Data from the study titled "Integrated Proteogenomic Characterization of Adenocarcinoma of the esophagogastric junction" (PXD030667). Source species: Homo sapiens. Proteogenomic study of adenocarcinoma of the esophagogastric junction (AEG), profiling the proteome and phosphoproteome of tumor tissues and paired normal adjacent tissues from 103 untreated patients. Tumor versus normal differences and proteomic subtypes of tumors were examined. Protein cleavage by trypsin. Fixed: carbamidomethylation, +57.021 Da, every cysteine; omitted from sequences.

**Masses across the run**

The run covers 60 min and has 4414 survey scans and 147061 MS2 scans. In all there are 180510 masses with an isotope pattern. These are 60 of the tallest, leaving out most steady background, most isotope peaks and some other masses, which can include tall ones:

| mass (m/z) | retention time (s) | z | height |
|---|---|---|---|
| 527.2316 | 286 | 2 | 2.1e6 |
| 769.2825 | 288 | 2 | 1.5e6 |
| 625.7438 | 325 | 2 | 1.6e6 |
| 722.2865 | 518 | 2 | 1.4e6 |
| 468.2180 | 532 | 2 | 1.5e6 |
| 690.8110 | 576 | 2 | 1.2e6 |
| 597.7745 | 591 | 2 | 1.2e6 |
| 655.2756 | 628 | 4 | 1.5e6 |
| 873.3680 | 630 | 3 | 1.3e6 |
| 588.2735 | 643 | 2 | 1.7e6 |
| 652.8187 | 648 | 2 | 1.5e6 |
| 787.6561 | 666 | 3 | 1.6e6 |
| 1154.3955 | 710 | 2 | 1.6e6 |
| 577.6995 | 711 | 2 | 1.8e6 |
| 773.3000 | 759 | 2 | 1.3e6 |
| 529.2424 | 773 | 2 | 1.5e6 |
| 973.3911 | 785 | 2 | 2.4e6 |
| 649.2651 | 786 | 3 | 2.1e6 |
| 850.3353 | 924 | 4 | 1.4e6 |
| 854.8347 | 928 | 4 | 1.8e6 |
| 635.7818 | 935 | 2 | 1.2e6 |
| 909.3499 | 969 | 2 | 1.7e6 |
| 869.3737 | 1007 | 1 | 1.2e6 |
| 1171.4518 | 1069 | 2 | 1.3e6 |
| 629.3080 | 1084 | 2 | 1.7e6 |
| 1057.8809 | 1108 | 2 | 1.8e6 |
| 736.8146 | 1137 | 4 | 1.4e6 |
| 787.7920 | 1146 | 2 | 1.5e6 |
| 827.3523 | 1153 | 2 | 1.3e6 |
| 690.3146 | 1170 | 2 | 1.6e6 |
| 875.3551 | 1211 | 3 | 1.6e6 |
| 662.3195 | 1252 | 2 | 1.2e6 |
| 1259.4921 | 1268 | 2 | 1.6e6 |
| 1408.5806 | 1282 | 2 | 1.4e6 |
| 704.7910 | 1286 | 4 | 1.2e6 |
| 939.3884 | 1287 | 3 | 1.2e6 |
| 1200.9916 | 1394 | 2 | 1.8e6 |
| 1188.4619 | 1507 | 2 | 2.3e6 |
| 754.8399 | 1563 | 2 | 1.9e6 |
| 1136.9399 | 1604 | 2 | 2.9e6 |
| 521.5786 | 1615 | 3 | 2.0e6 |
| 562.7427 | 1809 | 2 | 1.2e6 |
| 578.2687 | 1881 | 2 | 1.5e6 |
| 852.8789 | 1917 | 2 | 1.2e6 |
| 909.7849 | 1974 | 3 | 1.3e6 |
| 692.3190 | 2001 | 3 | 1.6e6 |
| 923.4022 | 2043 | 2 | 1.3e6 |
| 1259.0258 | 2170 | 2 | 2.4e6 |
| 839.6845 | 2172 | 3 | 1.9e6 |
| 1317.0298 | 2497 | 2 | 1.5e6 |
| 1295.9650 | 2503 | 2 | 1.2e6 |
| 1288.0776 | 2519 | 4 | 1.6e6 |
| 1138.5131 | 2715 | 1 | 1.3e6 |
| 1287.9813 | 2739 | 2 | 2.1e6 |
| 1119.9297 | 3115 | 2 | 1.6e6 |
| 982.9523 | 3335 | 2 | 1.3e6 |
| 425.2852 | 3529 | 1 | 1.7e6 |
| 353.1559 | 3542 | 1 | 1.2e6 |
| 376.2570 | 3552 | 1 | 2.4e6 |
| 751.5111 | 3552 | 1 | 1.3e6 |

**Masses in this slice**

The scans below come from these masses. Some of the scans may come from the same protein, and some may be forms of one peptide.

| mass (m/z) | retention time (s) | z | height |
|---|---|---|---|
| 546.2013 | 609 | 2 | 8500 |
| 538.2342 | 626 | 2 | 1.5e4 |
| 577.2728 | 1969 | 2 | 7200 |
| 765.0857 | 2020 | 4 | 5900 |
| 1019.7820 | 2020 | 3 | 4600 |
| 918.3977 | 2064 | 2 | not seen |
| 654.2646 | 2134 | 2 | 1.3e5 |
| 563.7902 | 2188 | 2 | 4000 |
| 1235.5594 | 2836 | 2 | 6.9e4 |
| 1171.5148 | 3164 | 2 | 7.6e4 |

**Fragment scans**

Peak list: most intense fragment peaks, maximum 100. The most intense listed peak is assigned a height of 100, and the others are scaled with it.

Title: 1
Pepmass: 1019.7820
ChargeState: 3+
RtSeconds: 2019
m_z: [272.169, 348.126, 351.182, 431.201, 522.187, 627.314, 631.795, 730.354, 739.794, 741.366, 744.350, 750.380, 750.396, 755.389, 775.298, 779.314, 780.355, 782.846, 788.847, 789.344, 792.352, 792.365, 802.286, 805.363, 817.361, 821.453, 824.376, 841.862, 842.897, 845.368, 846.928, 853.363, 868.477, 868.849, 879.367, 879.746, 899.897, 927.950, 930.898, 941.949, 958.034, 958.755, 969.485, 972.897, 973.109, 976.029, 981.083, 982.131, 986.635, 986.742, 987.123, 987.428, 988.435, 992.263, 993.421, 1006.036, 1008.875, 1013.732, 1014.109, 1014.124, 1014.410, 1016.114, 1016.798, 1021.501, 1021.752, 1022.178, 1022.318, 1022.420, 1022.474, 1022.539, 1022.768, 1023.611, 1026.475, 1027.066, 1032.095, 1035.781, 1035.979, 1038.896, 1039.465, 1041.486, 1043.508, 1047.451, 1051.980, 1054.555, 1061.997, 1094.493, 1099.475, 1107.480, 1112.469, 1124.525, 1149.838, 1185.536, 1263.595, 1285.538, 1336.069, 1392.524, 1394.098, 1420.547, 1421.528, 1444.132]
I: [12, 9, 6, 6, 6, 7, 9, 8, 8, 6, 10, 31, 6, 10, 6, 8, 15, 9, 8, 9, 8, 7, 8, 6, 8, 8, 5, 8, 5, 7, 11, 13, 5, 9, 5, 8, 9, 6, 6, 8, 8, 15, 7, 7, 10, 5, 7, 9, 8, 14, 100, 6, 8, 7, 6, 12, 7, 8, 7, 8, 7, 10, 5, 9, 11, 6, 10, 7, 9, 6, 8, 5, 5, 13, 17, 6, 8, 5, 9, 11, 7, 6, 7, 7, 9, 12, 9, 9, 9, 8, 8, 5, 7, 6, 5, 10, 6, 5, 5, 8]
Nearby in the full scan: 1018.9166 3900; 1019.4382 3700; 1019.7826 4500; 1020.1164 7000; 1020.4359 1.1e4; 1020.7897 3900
Labelled peaks: y_5 = 627.314 | y_6 +Q = 755.389 | y_7 +L = 868.477 | b_7++ = 431.201 | b_14++ = 879.367 | y_9-H2O = 1124.525 | y_16-H3PO4++ = 941.949 | y_19-H3PO4++ = 1107.480 | precursor-H3PO4+++ = 987.123 | precursor-NH3+++ = 1014.109
Possible sequences:
1. LESYRPDTDLS[Phospho]REDTGCNLQHISDR, speculative, 30%
2. LESY[Phospho]RPDTDLSREDTGCNLQHISDR, speculative, 30%
3. LES[Phospho]YRPDTDLSREDTGCNLQHISDR, speculative, 15%
4. LESYRPDT[Phospho]DLSREDTGCNLQHISDR, speculative, 10%
Positional isomers that this scan does not fully resolve.

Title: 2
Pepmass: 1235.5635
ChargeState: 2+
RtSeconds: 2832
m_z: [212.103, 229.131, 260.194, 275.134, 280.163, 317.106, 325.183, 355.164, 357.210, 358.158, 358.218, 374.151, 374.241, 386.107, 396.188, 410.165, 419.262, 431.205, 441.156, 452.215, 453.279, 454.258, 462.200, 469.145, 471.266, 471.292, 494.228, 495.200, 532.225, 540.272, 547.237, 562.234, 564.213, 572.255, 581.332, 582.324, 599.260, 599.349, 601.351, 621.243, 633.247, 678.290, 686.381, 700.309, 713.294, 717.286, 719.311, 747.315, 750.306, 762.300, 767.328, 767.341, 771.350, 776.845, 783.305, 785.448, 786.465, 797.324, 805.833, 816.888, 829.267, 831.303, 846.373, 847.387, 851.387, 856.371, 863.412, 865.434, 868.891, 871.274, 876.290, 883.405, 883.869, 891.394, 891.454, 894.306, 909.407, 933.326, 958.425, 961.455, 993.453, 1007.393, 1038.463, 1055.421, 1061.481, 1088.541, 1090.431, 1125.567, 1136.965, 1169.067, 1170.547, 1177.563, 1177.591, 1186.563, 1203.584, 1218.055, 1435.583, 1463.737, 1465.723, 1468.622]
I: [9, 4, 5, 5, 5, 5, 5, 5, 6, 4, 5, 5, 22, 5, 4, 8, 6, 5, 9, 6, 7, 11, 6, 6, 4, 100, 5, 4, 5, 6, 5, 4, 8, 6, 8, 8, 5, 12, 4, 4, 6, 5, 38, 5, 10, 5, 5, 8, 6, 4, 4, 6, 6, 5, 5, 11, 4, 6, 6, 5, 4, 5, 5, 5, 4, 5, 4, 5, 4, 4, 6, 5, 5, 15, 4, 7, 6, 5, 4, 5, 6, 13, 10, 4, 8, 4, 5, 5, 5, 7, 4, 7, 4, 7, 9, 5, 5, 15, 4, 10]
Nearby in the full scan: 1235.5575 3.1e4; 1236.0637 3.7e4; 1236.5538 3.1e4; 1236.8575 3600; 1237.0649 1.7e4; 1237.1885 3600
Labelled peaks: y_2 +LK = 260.194 | y_3 +N = 374.241 | y_4 +P = 471.292 | y_5 +Q = 599.349 | y_6 +S = 686.381 | y_7 +V = 785.448 | y_11 = 1203.584 | y_13 +FL = 1463.737 | b_7 = 894.306 | b_8 +I = 1007.393 | y_3-NH3 = 357.210 | y_4-H2O = 453.279 | y_4-NH3 = 454.258 | y_5-NH3 = 582.324 | b_2-NH3 = 275.134 | b_3-H2O = 441.156 | b_7-H2O = 876.290 | b_8-H3PO4 = 909.407 | b_12-H3PO4++ = 700.309 | b_15-H2O++ = 883.869 | precursor-H3PO4++ = 1186.563 | internal PN = 212.103 | internal CSTI = 462.200
Possible sequences:
1. KYS[Phospho]SCSTIFLDDSTVSQPNLK, tentative, 40%
2. KYSS[Phospho]CSTIFLDDSTVSQPNLK, speculative, 30%
3. KYSSCST[Phospho]IFLDDSTVSQPNLK, speculative, 15%
4. KYSSCS[Phospho]TIFLDDSTVSQPNLK, speculative, 10%
Positional isomers that this scan does not fully resolve.

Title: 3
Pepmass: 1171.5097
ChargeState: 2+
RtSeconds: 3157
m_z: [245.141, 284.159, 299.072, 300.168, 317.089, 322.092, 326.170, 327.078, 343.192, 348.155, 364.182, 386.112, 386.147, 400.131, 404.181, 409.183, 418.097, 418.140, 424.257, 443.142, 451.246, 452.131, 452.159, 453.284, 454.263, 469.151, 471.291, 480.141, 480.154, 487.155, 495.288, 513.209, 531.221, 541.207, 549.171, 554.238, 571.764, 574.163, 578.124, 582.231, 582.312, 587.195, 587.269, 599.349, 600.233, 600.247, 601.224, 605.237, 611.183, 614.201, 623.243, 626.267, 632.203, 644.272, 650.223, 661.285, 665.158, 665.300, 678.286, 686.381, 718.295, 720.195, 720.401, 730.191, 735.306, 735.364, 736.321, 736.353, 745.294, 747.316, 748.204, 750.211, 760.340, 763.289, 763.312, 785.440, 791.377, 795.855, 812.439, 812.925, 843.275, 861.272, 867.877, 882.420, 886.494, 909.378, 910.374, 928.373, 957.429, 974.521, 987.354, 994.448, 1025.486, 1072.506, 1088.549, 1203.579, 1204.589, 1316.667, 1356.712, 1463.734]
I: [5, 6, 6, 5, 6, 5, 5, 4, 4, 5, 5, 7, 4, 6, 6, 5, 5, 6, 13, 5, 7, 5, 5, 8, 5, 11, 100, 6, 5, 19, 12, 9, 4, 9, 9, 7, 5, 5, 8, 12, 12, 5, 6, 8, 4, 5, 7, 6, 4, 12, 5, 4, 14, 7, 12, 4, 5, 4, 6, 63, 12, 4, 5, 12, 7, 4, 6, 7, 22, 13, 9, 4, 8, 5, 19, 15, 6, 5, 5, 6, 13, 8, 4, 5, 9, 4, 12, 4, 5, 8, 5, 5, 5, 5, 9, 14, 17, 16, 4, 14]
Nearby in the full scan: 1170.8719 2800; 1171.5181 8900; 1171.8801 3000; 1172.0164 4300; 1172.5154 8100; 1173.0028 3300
Labelled peaks: y_4 = 471.291 | y_5 +Q = 599.349 | y_6 +S = 686.381 | y_7 +V = 785.440 | y_8 +T = 886.494 | y_10 +DS = 1088.549 | y_11 +D = 1203.579 | y_12 +L = 1316.667 | y_13 +F = 1463.734 | b_3 +YSS[Phospho] = 418.097 | b_4 +C = 578.124 | b_5 +S = 665.158 | y_4-NH3 = 454.263 | y_5-NH3 = 582.312 | b_4-H3PO4 = 480.154 | b_6-H2O = 748.204 | b_7-H2O = 861.272 | b_8-H3PO4 = 928.373 | y_11 iso1 = 1204.589
Possible sequences:
1. YSS[Phospho]CSTIFLDDSTVSQPNLK, tentative, 45%
2. YS[Phospho]SCSTIFLDDSTVSQPNLK, tentative, 40%
3. Y[Phospho]SSCSTIFLDDSTVSQPNLK, speculative, 5%
4. YSSCS[Phospho]TIFLDDSTVSQPNLK, speculative, 5%
Positional isomers that this scan does not fully resolve.

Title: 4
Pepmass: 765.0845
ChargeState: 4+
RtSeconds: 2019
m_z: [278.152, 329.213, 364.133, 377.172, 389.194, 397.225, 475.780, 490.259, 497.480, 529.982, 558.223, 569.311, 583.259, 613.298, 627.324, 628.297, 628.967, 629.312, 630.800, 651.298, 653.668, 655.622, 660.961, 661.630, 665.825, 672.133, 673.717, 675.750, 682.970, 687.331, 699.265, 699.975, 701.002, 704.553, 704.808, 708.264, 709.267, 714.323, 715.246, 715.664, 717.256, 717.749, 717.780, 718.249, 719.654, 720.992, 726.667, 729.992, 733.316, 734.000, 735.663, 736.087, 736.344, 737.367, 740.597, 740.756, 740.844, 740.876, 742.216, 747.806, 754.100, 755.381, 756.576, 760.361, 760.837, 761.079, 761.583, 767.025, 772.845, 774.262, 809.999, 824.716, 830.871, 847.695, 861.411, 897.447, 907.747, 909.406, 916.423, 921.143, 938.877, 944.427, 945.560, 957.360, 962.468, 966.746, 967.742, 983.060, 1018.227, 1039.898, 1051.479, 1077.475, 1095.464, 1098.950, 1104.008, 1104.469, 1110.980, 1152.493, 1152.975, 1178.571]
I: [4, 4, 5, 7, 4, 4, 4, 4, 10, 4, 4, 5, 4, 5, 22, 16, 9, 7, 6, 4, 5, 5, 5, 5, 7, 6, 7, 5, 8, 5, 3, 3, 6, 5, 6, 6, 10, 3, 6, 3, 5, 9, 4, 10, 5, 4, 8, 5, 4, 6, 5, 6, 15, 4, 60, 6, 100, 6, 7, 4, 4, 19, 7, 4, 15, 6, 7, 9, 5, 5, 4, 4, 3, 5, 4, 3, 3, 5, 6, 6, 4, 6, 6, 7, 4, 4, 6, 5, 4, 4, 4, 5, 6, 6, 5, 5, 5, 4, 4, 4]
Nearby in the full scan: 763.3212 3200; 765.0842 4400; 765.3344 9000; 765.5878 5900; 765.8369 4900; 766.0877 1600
Labelled peaks: y_3 +SDR = 377.172 | y_4 +I = 490.259 | y_5 +H = 627.324 | y_6 +Q = 755.381 | y_13++ = 772.845 | y_16+++ +LS[Phospho]R = 660.961 | y_18++ +TD = 1098.950 | b_7 = 861.411 | b_8 +T = 962.468 | b_9 +D = 1077.475 | b_18++ = 1095.464 | y_6-H2O = 737.367 | b_16-H3PO4++ = 909.406 | precursor-H3PO4++++ = 740.597 | precursor-NH3++++ = 760.837 | precursor-H3PO4++++ iso1 = 740.844
Possible sequences:
1. LESYRPDTDLS[Phospho]REDTGCNLQHISDR, tentative, 60%
2. LESYRPDTDLSREDT[Phospho]GCNLQHISDR, speculative, 10%
3. LESYRPDT[Phospho]DLSREDTGCNLQHISDR, speculative, 10%
4. LESY[Phospho]RPDTDLSREDTGCNLQHISDR, speculative, 5%
Positional isomers that this scan does not fully resolve.

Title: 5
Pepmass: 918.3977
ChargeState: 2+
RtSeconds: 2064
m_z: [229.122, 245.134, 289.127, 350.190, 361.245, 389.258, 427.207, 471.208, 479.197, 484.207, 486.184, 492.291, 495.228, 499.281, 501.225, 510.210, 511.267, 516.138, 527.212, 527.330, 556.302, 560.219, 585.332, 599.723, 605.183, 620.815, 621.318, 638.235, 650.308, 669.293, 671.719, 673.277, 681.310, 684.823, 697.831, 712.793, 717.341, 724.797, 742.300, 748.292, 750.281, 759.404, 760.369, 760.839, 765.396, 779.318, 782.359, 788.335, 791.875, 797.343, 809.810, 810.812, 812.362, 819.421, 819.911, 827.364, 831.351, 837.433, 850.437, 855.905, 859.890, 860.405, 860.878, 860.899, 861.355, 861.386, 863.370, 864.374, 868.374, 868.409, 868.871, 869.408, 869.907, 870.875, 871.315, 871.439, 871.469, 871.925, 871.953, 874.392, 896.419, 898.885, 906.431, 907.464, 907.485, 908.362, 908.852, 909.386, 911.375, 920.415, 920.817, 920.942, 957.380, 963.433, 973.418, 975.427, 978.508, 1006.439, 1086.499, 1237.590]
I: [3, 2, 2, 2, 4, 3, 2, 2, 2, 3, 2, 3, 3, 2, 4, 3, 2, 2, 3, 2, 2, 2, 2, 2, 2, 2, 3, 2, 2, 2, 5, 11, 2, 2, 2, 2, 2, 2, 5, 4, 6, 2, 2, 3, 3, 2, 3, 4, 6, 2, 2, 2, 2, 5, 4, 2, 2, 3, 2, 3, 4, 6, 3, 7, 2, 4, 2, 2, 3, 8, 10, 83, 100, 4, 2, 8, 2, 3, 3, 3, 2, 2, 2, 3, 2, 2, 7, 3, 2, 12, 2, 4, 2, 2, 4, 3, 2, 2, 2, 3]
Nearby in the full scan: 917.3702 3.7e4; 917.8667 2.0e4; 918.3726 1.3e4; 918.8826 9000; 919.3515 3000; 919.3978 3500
Labelled peaks: y_5 = 750.281 | y_6 +L = 863.370 | b_4 = 501.225 | b_6 +GD = 673.277 | b_8 +SA = 831.351 | b_10 +AA = 973.418 | b_11 +L = 1086.499 | y_6-H3PO4 = 765.396 | y_8-H3PO4 = 907.464 | y_9-H3PO4 = 978.508 | y_12-H3PO4 = 1237.590 | y_14-NH3++ = 788.335 | b_4-NH3 = 484.207 | b_7-H2O = 742.300 | precursor-H3PO4++ = 869.408 | precursor-H2O++ = 909.386 | precursor-H3PO4++ iso1 = 869.907
Possible sequences:
1. KDQEGDSAAALS[Phospho]LYCK, good, 90%

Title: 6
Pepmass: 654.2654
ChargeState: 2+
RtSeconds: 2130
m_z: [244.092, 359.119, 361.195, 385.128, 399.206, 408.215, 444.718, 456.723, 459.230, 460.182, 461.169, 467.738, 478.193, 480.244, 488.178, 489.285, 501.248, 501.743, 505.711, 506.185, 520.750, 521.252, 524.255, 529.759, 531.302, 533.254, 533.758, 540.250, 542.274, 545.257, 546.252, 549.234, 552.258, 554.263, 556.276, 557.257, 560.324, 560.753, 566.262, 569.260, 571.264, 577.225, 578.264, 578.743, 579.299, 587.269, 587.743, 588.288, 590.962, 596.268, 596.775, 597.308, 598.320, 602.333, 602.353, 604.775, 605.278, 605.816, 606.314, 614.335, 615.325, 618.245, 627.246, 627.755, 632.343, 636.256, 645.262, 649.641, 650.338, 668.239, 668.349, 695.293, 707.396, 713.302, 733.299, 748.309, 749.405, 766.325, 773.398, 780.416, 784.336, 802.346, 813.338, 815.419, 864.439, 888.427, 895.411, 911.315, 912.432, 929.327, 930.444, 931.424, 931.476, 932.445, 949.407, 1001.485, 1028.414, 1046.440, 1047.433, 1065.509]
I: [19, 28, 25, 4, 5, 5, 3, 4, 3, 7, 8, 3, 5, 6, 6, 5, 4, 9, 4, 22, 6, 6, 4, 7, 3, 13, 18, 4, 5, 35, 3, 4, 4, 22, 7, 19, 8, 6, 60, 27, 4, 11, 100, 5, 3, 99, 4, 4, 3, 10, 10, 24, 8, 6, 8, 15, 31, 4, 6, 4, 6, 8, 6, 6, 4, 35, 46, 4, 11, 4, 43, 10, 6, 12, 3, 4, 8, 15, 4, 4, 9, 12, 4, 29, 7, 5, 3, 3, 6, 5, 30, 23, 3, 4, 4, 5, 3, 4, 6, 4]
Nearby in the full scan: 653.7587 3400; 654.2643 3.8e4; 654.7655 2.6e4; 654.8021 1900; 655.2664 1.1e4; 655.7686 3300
Labelled peaks: y_5 = 587.269 | b_3 +DGA = 244.092 | b_6 +GPR = 554.263 | y_5-H2O = 569.260 | y_9-H2O = 1046.440 | y_9-NH3 = 1047.433 | y_11-H2O++ = 587.743 | precursor-H3PO4++ = 605.278 | precursor-H2O++ = 645.262
Possible sequences:
1. DGAGPRS[Phospho]EPADR, fair, 80%

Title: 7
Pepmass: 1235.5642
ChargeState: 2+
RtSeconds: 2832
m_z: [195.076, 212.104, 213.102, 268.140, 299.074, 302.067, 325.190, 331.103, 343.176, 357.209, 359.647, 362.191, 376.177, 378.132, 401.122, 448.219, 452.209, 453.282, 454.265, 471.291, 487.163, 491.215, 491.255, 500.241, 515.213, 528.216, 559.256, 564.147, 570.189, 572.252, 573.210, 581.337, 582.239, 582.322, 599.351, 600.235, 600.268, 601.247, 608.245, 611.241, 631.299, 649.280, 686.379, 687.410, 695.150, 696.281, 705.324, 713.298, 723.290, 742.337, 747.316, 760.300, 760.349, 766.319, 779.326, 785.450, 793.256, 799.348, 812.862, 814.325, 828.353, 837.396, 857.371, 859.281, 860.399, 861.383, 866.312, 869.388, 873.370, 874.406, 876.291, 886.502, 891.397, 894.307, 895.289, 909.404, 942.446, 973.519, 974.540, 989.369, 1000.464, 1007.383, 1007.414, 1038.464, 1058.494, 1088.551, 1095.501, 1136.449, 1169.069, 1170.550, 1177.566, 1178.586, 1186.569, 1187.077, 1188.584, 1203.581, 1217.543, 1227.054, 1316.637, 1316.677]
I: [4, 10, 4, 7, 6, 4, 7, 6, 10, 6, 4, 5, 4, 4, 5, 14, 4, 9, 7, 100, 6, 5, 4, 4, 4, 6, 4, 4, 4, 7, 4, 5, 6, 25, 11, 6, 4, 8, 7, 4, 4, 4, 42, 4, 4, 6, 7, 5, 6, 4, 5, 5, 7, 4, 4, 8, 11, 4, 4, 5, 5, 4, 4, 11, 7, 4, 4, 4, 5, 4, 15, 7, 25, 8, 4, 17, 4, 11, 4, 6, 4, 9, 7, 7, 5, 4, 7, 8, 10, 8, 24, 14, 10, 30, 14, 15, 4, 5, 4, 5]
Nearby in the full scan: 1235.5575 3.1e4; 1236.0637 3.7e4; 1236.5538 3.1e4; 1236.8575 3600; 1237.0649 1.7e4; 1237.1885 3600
Labelled peaks: y_4 = 471.291 | y_5 +Q = 599.351 | y_6 +S = 686.379 | y_7 +V = 785.450 | y_8 +T = 886.502 | y_9 +S = 973.519 | y_10 +D = 1088.551 | y_11 +D = 1203.581 | y_12 +L = 1316.677 | b_6 = 793.256 | b_7 +T = 894.307 | b_8 +I = 1007.383 | y_3-NH3 = 357.209 | y_4-H2O = 453.282 | y_4-NH3 = 454.265 | y_5-NH3 = 582.322 | b_4-H3PO4 = 448.219 | b_5-H3PO4 = 608.245 | b_7-H2O = 876.291 | b_8-H3PO4 = 909.404 | b_8-H2O = 989.369 | b_9-H2O = 1136.449 | a_7 = 866.312 | precursor-H3PO4++ = 1186.569 | precursor-NH3++ = 1227.054 | internal PN = 212.104 | internal FLDD = 491.215
Possible sequences:
1. KYSS[Phospho]CSTIFLDDSTVSQPNLK, fair, 65%
2. KYS[Phospho]SCSTIFLDDSTVSQPNLK, speculative, 30%
Positional isomers that this scan does not fully resolve.

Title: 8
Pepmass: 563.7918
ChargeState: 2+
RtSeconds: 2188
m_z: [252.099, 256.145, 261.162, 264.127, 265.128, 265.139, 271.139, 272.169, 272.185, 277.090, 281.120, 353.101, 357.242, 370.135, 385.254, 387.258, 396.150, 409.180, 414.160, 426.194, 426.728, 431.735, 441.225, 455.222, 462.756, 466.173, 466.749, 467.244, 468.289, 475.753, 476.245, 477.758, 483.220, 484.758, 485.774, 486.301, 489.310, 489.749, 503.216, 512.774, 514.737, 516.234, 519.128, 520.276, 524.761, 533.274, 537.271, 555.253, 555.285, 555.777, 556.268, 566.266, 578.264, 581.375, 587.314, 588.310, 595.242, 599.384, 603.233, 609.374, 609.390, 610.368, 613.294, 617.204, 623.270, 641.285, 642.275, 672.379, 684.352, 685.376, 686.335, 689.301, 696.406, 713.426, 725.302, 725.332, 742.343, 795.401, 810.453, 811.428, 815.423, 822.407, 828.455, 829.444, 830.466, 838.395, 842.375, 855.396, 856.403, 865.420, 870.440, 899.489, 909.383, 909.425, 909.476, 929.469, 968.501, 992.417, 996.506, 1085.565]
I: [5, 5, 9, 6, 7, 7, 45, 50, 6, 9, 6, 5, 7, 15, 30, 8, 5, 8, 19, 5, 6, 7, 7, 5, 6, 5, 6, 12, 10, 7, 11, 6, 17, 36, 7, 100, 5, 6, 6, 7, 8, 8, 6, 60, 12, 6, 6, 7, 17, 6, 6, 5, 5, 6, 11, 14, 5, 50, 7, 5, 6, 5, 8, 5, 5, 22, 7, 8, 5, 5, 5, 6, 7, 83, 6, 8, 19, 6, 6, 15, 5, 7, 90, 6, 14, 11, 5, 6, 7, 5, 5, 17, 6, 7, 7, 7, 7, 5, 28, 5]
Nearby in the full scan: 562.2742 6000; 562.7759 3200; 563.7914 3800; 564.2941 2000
Labelled peaks: y_2 +PR = 272.169 | y_3 +L = 385.254 | y_4 +T = 486.301 | y_5 +L = 599.384 | y_6 +N = 713.426 | y_7 +D = 828.455 | y_8 +A = 899.489 | y_9++ +S[Dehydrated] = 484.758 | y_10++ +A = 520.276 | b_5 = 414.160 | b_7 +NL = 641.285 | y_4-H2O = 468.289 | y_5-H2O = 581.375 | y_6-NH3 = 696.406 | y_7-NH3 = 811.428 | y_9-H2O++ = 475.753 | y_9-NH3++ = 476.245 | b_4-H2O = 281.120 | b_5-H2O = 396.150 | b_7-H2O = 623.270 | b_8-NH3 = 725.302 | b_9-NH3 = 838.395 | a_7 = 613.294 | precursor-NH3++ = 555.285 | internal S[Dehydrated]ADN = 370.135
Possible sequences:
1. SAS[Dehydrated]ADNLTLPR, fair, 80%
2. S[Dehydrated]ASADNLTLPR, speculative, 5%
Positional isomers that this scan does not fully resolve.

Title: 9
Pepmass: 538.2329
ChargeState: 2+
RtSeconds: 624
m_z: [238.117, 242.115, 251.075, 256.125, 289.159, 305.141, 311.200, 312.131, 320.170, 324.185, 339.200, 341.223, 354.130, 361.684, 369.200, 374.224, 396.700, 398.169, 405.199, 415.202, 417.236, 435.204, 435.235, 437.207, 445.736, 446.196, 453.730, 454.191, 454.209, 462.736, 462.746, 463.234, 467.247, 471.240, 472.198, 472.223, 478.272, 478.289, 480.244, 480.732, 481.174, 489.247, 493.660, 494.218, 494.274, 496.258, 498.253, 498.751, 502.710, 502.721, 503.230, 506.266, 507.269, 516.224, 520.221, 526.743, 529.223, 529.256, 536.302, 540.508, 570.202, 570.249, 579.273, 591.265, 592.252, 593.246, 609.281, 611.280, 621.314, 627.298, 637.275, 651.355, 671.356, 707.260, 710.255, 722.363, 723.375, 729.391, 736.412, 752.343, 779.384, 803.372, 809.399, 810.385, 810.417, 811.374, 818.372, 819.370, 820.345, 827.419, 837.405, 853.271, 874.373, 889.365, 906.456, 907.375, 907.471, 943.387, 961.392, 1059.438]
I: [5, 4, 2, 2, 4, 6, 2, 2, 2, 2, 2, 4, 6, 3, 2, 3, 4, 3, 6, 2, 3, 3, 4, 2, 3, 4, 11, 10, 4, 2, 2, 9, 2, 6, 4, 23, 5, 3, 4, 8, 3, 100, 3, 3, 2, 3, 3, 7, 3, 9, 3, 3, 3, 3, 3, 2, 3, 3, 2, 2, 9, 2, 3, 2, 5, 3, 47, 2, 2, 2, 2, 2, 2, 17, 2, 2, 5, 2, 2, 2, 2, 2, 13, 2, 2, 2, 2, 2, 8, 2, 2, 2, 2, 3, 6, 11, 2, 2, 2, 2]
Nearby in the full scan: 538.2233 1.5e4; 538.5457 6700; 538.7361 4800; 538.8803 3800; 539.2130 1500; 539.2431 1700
Labelled peaks: y_3 +GGR = 289.159 | y_6 +GGS[Phospho] = 570.202 | y_7 +H = 707.260 | y_7++ = 354.130 | y_8 +I = 820.345 | y_9 +S = 907.375 | y_9++ = 454.191 | y_10++ +P = 502.721 | b_3 +APS = 256.125 | b_5 +IH = 506.266 | y_5-H3PO4 = 415.202 | y_6-H3PO4 = 472.223 | y_7-H3PO4 = 609.281 | y_7-H3PO4++ = 305.141 | y_8-H3PO4 = 722.363 | y_8-H3PO4++ = 361.684 | y_9-H3PO4 = 809.399 | y_9-H2O = 889.365 | y_9-H3PO4++ = 405.199 | y_10-H3PO4 = 906.456 | y_10-H3PO4++ = 453.730 | b_3-H2O = 238.117 | b_10-H3PO4 = 803.372 | a_5 = 478.272 | precursor-H3PO4++ = 489.247 | precursor-H2O++ = 529.223 | internal PSIH = 435.235
Possible sequences:
1. APSIHGGS[Phospho]GGR, firm, 99%

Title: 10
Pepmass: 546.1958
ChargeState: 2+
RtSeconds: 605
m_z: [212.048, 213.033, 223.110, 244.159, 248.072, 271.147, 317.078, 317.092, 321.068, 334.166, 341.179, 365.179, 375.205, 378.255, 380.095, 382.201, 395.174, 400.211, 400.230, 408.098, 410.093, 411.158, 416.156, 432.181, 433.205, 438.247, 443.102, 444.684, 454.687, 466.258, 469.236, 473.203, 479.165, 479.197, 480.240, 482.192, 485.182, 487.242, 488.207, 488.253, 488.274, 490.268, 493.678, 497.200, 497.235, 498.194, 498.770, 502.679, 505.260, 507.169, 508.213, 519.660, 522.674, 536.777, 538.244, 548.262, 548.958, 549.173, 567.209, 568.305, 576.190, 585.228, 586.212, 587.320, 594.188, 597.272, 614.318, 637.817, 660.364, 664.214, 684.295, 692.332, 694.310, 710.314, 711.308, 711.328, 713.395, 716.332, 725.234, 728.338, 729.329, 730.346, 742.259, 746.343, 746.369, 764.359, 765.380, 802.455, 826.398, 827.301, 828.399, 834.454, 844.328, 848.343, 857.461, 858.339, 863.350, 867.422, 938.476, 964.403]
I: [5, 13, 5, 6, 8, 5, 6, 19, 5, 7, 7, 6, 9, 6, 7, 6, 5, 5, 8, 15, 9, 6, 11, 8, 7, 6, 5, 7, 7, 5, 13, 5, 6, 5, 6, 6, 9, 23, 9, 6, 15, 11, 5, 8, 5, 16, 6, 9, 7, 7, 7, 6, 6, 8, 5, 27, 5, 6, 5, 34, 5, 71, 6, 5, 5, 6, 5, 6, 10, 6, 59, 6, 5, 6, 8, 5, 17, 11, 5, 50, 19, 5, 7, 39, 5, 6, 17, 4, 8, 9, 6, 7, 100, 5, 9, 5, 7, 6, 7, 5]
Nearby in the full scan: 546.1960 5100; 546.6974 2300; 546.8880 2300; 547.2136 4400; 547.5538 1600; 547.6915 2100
Labelled peaks: y_3 +S[Phospho]PK = 411.158 | y_4 +S = 498.194 | y_5 +S = 585.228 | y_6 +V = 684.295 | y_7 +C = 844.328 | y_8++ +C = 502.679 | b_2 +SC = 248.072 | b_3 +C = 408.098 | b_4 +V = 507.169 | y_4-H3PO4 = 400.211 | y_5-H3PO4 = 487.242 | y_5-H2O = 567.209 | y_7-H3PO4 = 746.343 | y_7-NH3 = 827.301 | y_8-H2O++ = 493.678 | b_5-H2O = 576.190
Possible sequences:
1. SCCVSSS[Phospho]PK, good, 95%

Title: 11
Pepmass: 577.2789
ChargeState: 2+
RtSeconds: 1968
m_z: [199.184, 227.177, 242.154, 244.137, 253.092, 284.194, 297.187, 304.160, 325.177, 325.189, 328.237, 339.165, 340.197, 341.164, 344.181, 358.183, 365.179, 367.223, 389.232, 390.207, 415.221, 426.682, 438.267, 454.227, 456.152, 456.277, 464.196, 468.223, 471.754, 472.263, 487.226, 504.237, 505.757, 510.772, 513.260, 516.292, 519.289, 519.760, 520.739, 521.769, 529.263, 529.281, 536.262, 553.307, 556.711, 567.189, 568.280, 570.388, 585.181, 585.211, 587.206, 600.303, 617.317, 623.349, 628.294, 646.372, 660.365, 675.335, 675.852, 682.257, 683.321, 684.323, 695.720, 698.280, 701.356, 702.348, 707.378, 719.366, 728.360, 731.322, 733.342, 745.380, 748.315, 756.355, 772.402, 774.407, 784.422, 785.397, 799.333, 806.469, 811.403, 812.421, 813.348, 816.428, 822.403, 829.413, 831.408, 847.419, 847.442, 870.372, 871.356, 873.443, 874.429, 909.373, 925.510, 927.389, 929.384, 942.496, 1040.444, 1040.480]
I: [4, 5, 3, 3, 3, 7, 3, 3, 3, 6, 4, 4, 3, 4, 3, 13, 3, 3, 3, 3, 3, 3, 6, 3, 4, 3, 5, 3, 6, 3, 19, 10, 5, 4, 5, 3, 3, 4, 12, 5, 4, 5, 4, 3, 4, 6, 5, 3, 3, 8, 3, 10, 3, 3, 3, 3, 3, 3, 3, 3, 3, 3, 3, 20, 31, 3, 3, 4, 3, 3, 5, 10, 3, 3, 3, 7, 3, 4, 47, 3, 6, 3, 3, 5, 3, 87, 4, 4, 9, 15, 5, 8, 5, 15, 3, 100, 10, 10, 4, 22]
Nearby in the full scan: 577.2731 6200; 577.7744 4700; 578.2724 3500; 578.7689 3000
Labelled peaks: y_3 +NS[Phospho]R = 456.152 | y_4 +E = 585.211 | y_5 +I = 698.280 | y_6 +T = 799.333 | y_7 +A = 870.372 | y_8 +G = 927.389 | y_8++ = 464.196 | y_9 +L = 1040.480 | y_9++ = 520.739 | b_2 +IL = 227.177 | b_3 +G = 284.194 | b_5 +AT = 456.277 | y_2-H3PO4 = 244.137 | y_3-H3PO4 = 358.183 | y_4-H3PO4 = 487.226 | y_4-H2O = 567.189 | y_5-H3PO4 = 600.303 | y_6-H3PO4 = 701.356 | y_7-H3PO4 = 772.402 | y_7-H2O++ = 426.682 | y_8-H3PO4 = 829.413 | y_8-H2O = 909.373 | y_9-H3PO4 = 942.496 | y_9-H3PO4++ = 471.754 | b_5-H2O = 438.267 | a_2 = 199.184 | precursor-H2O++ = 568.280 | internal TIE = 344.181
Possible sequences:
1. ILGATIENS[Phospho]R, firm, 99%

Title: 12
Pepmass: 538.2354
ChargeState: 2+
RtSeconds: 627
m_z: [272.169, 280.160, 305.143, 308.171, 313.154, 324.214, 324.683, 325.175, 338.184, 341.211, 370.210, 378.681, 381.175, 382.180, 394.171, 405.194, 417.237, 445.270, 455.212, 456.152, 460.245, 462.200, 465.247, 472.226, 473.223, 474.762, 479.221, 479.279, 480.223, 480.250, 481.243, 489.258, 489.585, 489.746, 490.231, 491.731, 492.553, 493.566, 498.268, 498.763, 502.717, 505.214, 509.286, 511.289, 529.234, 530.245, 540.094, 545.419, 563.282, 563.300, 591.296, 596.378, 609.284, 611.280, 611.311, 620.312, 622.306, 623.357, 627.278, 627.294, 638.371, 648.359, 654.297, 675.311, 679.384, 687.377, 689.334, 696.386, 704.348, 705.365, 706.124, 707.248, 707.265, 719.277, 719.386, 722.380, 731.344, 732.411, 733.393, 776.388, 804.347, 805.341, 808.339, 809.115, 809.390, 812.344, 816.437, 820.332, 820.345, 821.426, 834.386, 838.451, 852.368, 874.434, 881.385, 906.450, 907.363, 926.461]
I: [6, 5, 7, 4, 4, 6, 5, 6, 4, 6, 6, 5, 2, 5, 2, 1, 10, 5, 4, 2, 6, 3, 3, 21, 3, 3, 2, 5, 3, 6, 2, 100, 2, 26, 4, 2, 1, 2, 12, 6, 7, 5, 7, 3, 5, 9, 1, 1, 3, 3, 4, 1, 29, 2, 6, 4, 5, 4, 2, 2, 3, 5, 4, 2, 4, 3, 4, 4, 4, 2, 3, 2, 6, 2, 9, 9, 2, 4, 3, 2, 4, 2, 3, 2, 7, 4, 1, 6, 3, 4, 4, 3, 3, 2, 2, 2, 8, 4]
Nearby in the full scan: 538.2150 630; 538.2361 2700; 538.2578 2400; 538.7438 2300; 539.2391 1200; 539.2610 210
Same precursor as scan 9 and at about the same time. The peaks in common include scan 9's y_7, y_8, y_9 and y_10++.
Labelled peaks: y_4 = 456.152 | y_7 +HGG = 707.265 | y_8 +I = 820.345 | y_9 +S = 907.363 | y_10++ +P = 502.717 | b_6 = 563.300 | b_7 +G = 620.312 | y_6-H3PO4 = 472.226 | y_7-H3PO4 = 609.284 | y_7-H3PO4++ = 305.143 | y_8-H3PO4 = 722.380 | y_9-H3PO4 = 809.390 | y_10-H3PO4 = 906.450 | b_8-H3PO4 = 689.334 | precursor-H3PO4++ = 489.258 | precursor-H2O++ = 529.234 | internal IHG = 308.171 | internal SIH = 338.184
Possible sequences:
1. APSIHGGS[Phospho]GGR, firm, 99%

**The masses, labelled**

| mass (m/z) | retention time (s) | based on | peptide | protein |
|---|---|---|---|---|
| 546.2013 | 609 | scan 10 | SCCVSSS[Phospho]PK | CCNY |
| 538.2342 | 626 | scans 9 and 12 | APSIHGGS[Phospho]GGR | KRT19 (or a close relative) |
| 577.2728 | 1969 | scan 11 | ILGATIENS[Phospho]R | KRT19 (or a close relative) |
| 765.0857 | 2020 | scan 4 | LESYRPDTDLS[Phospho]REDTGCNLQHISDR (site uncertain) | CCNY |
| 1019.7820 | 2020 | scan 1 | LESYRPDTDLS[Phospho]REDTGCNLQHISDR (site uncertain) | CCNY |
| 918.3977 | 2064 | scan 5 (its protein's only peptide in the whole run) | KDQEGDSAAALS[Phospho]LYCK | ULK3 (rests on one peptide) |
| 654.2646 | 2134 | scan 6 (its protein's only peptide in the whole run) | DGAGPRS[Phospho]EPADR (uncertain) | ZNF497, if the peptide is right (rests on one peptide) |
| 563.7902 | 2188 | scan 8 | SAS[Dehydrated]ADNLTLPR (site uncertain) | CCNY |
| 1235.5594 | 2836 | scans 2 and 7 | KYSS[Phospho]CSTIFLDDSTVSQPNLK (site uncertain) | CCNY |
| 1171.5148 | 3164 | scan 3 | YSS[Phospho]CSTIFLDDSTVSQPNLK (site uncertain) | CCNY |

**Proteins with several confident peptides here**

- Scans 1, 2, 3, 4, 7, 8 and 10: 5 peptides of Cyclin-Y (CCNY, Q8ND76). These scans cover residues 6-14, 23-47, 97-117 and 324-334 of its 341 residues.
- Scans 9, 11 and 12: 2 peptides of Keratin, type I cytoskeletal 19 (KRT19, P08727). These scans cover residues 33-43 and 141-150 of its 400 residues.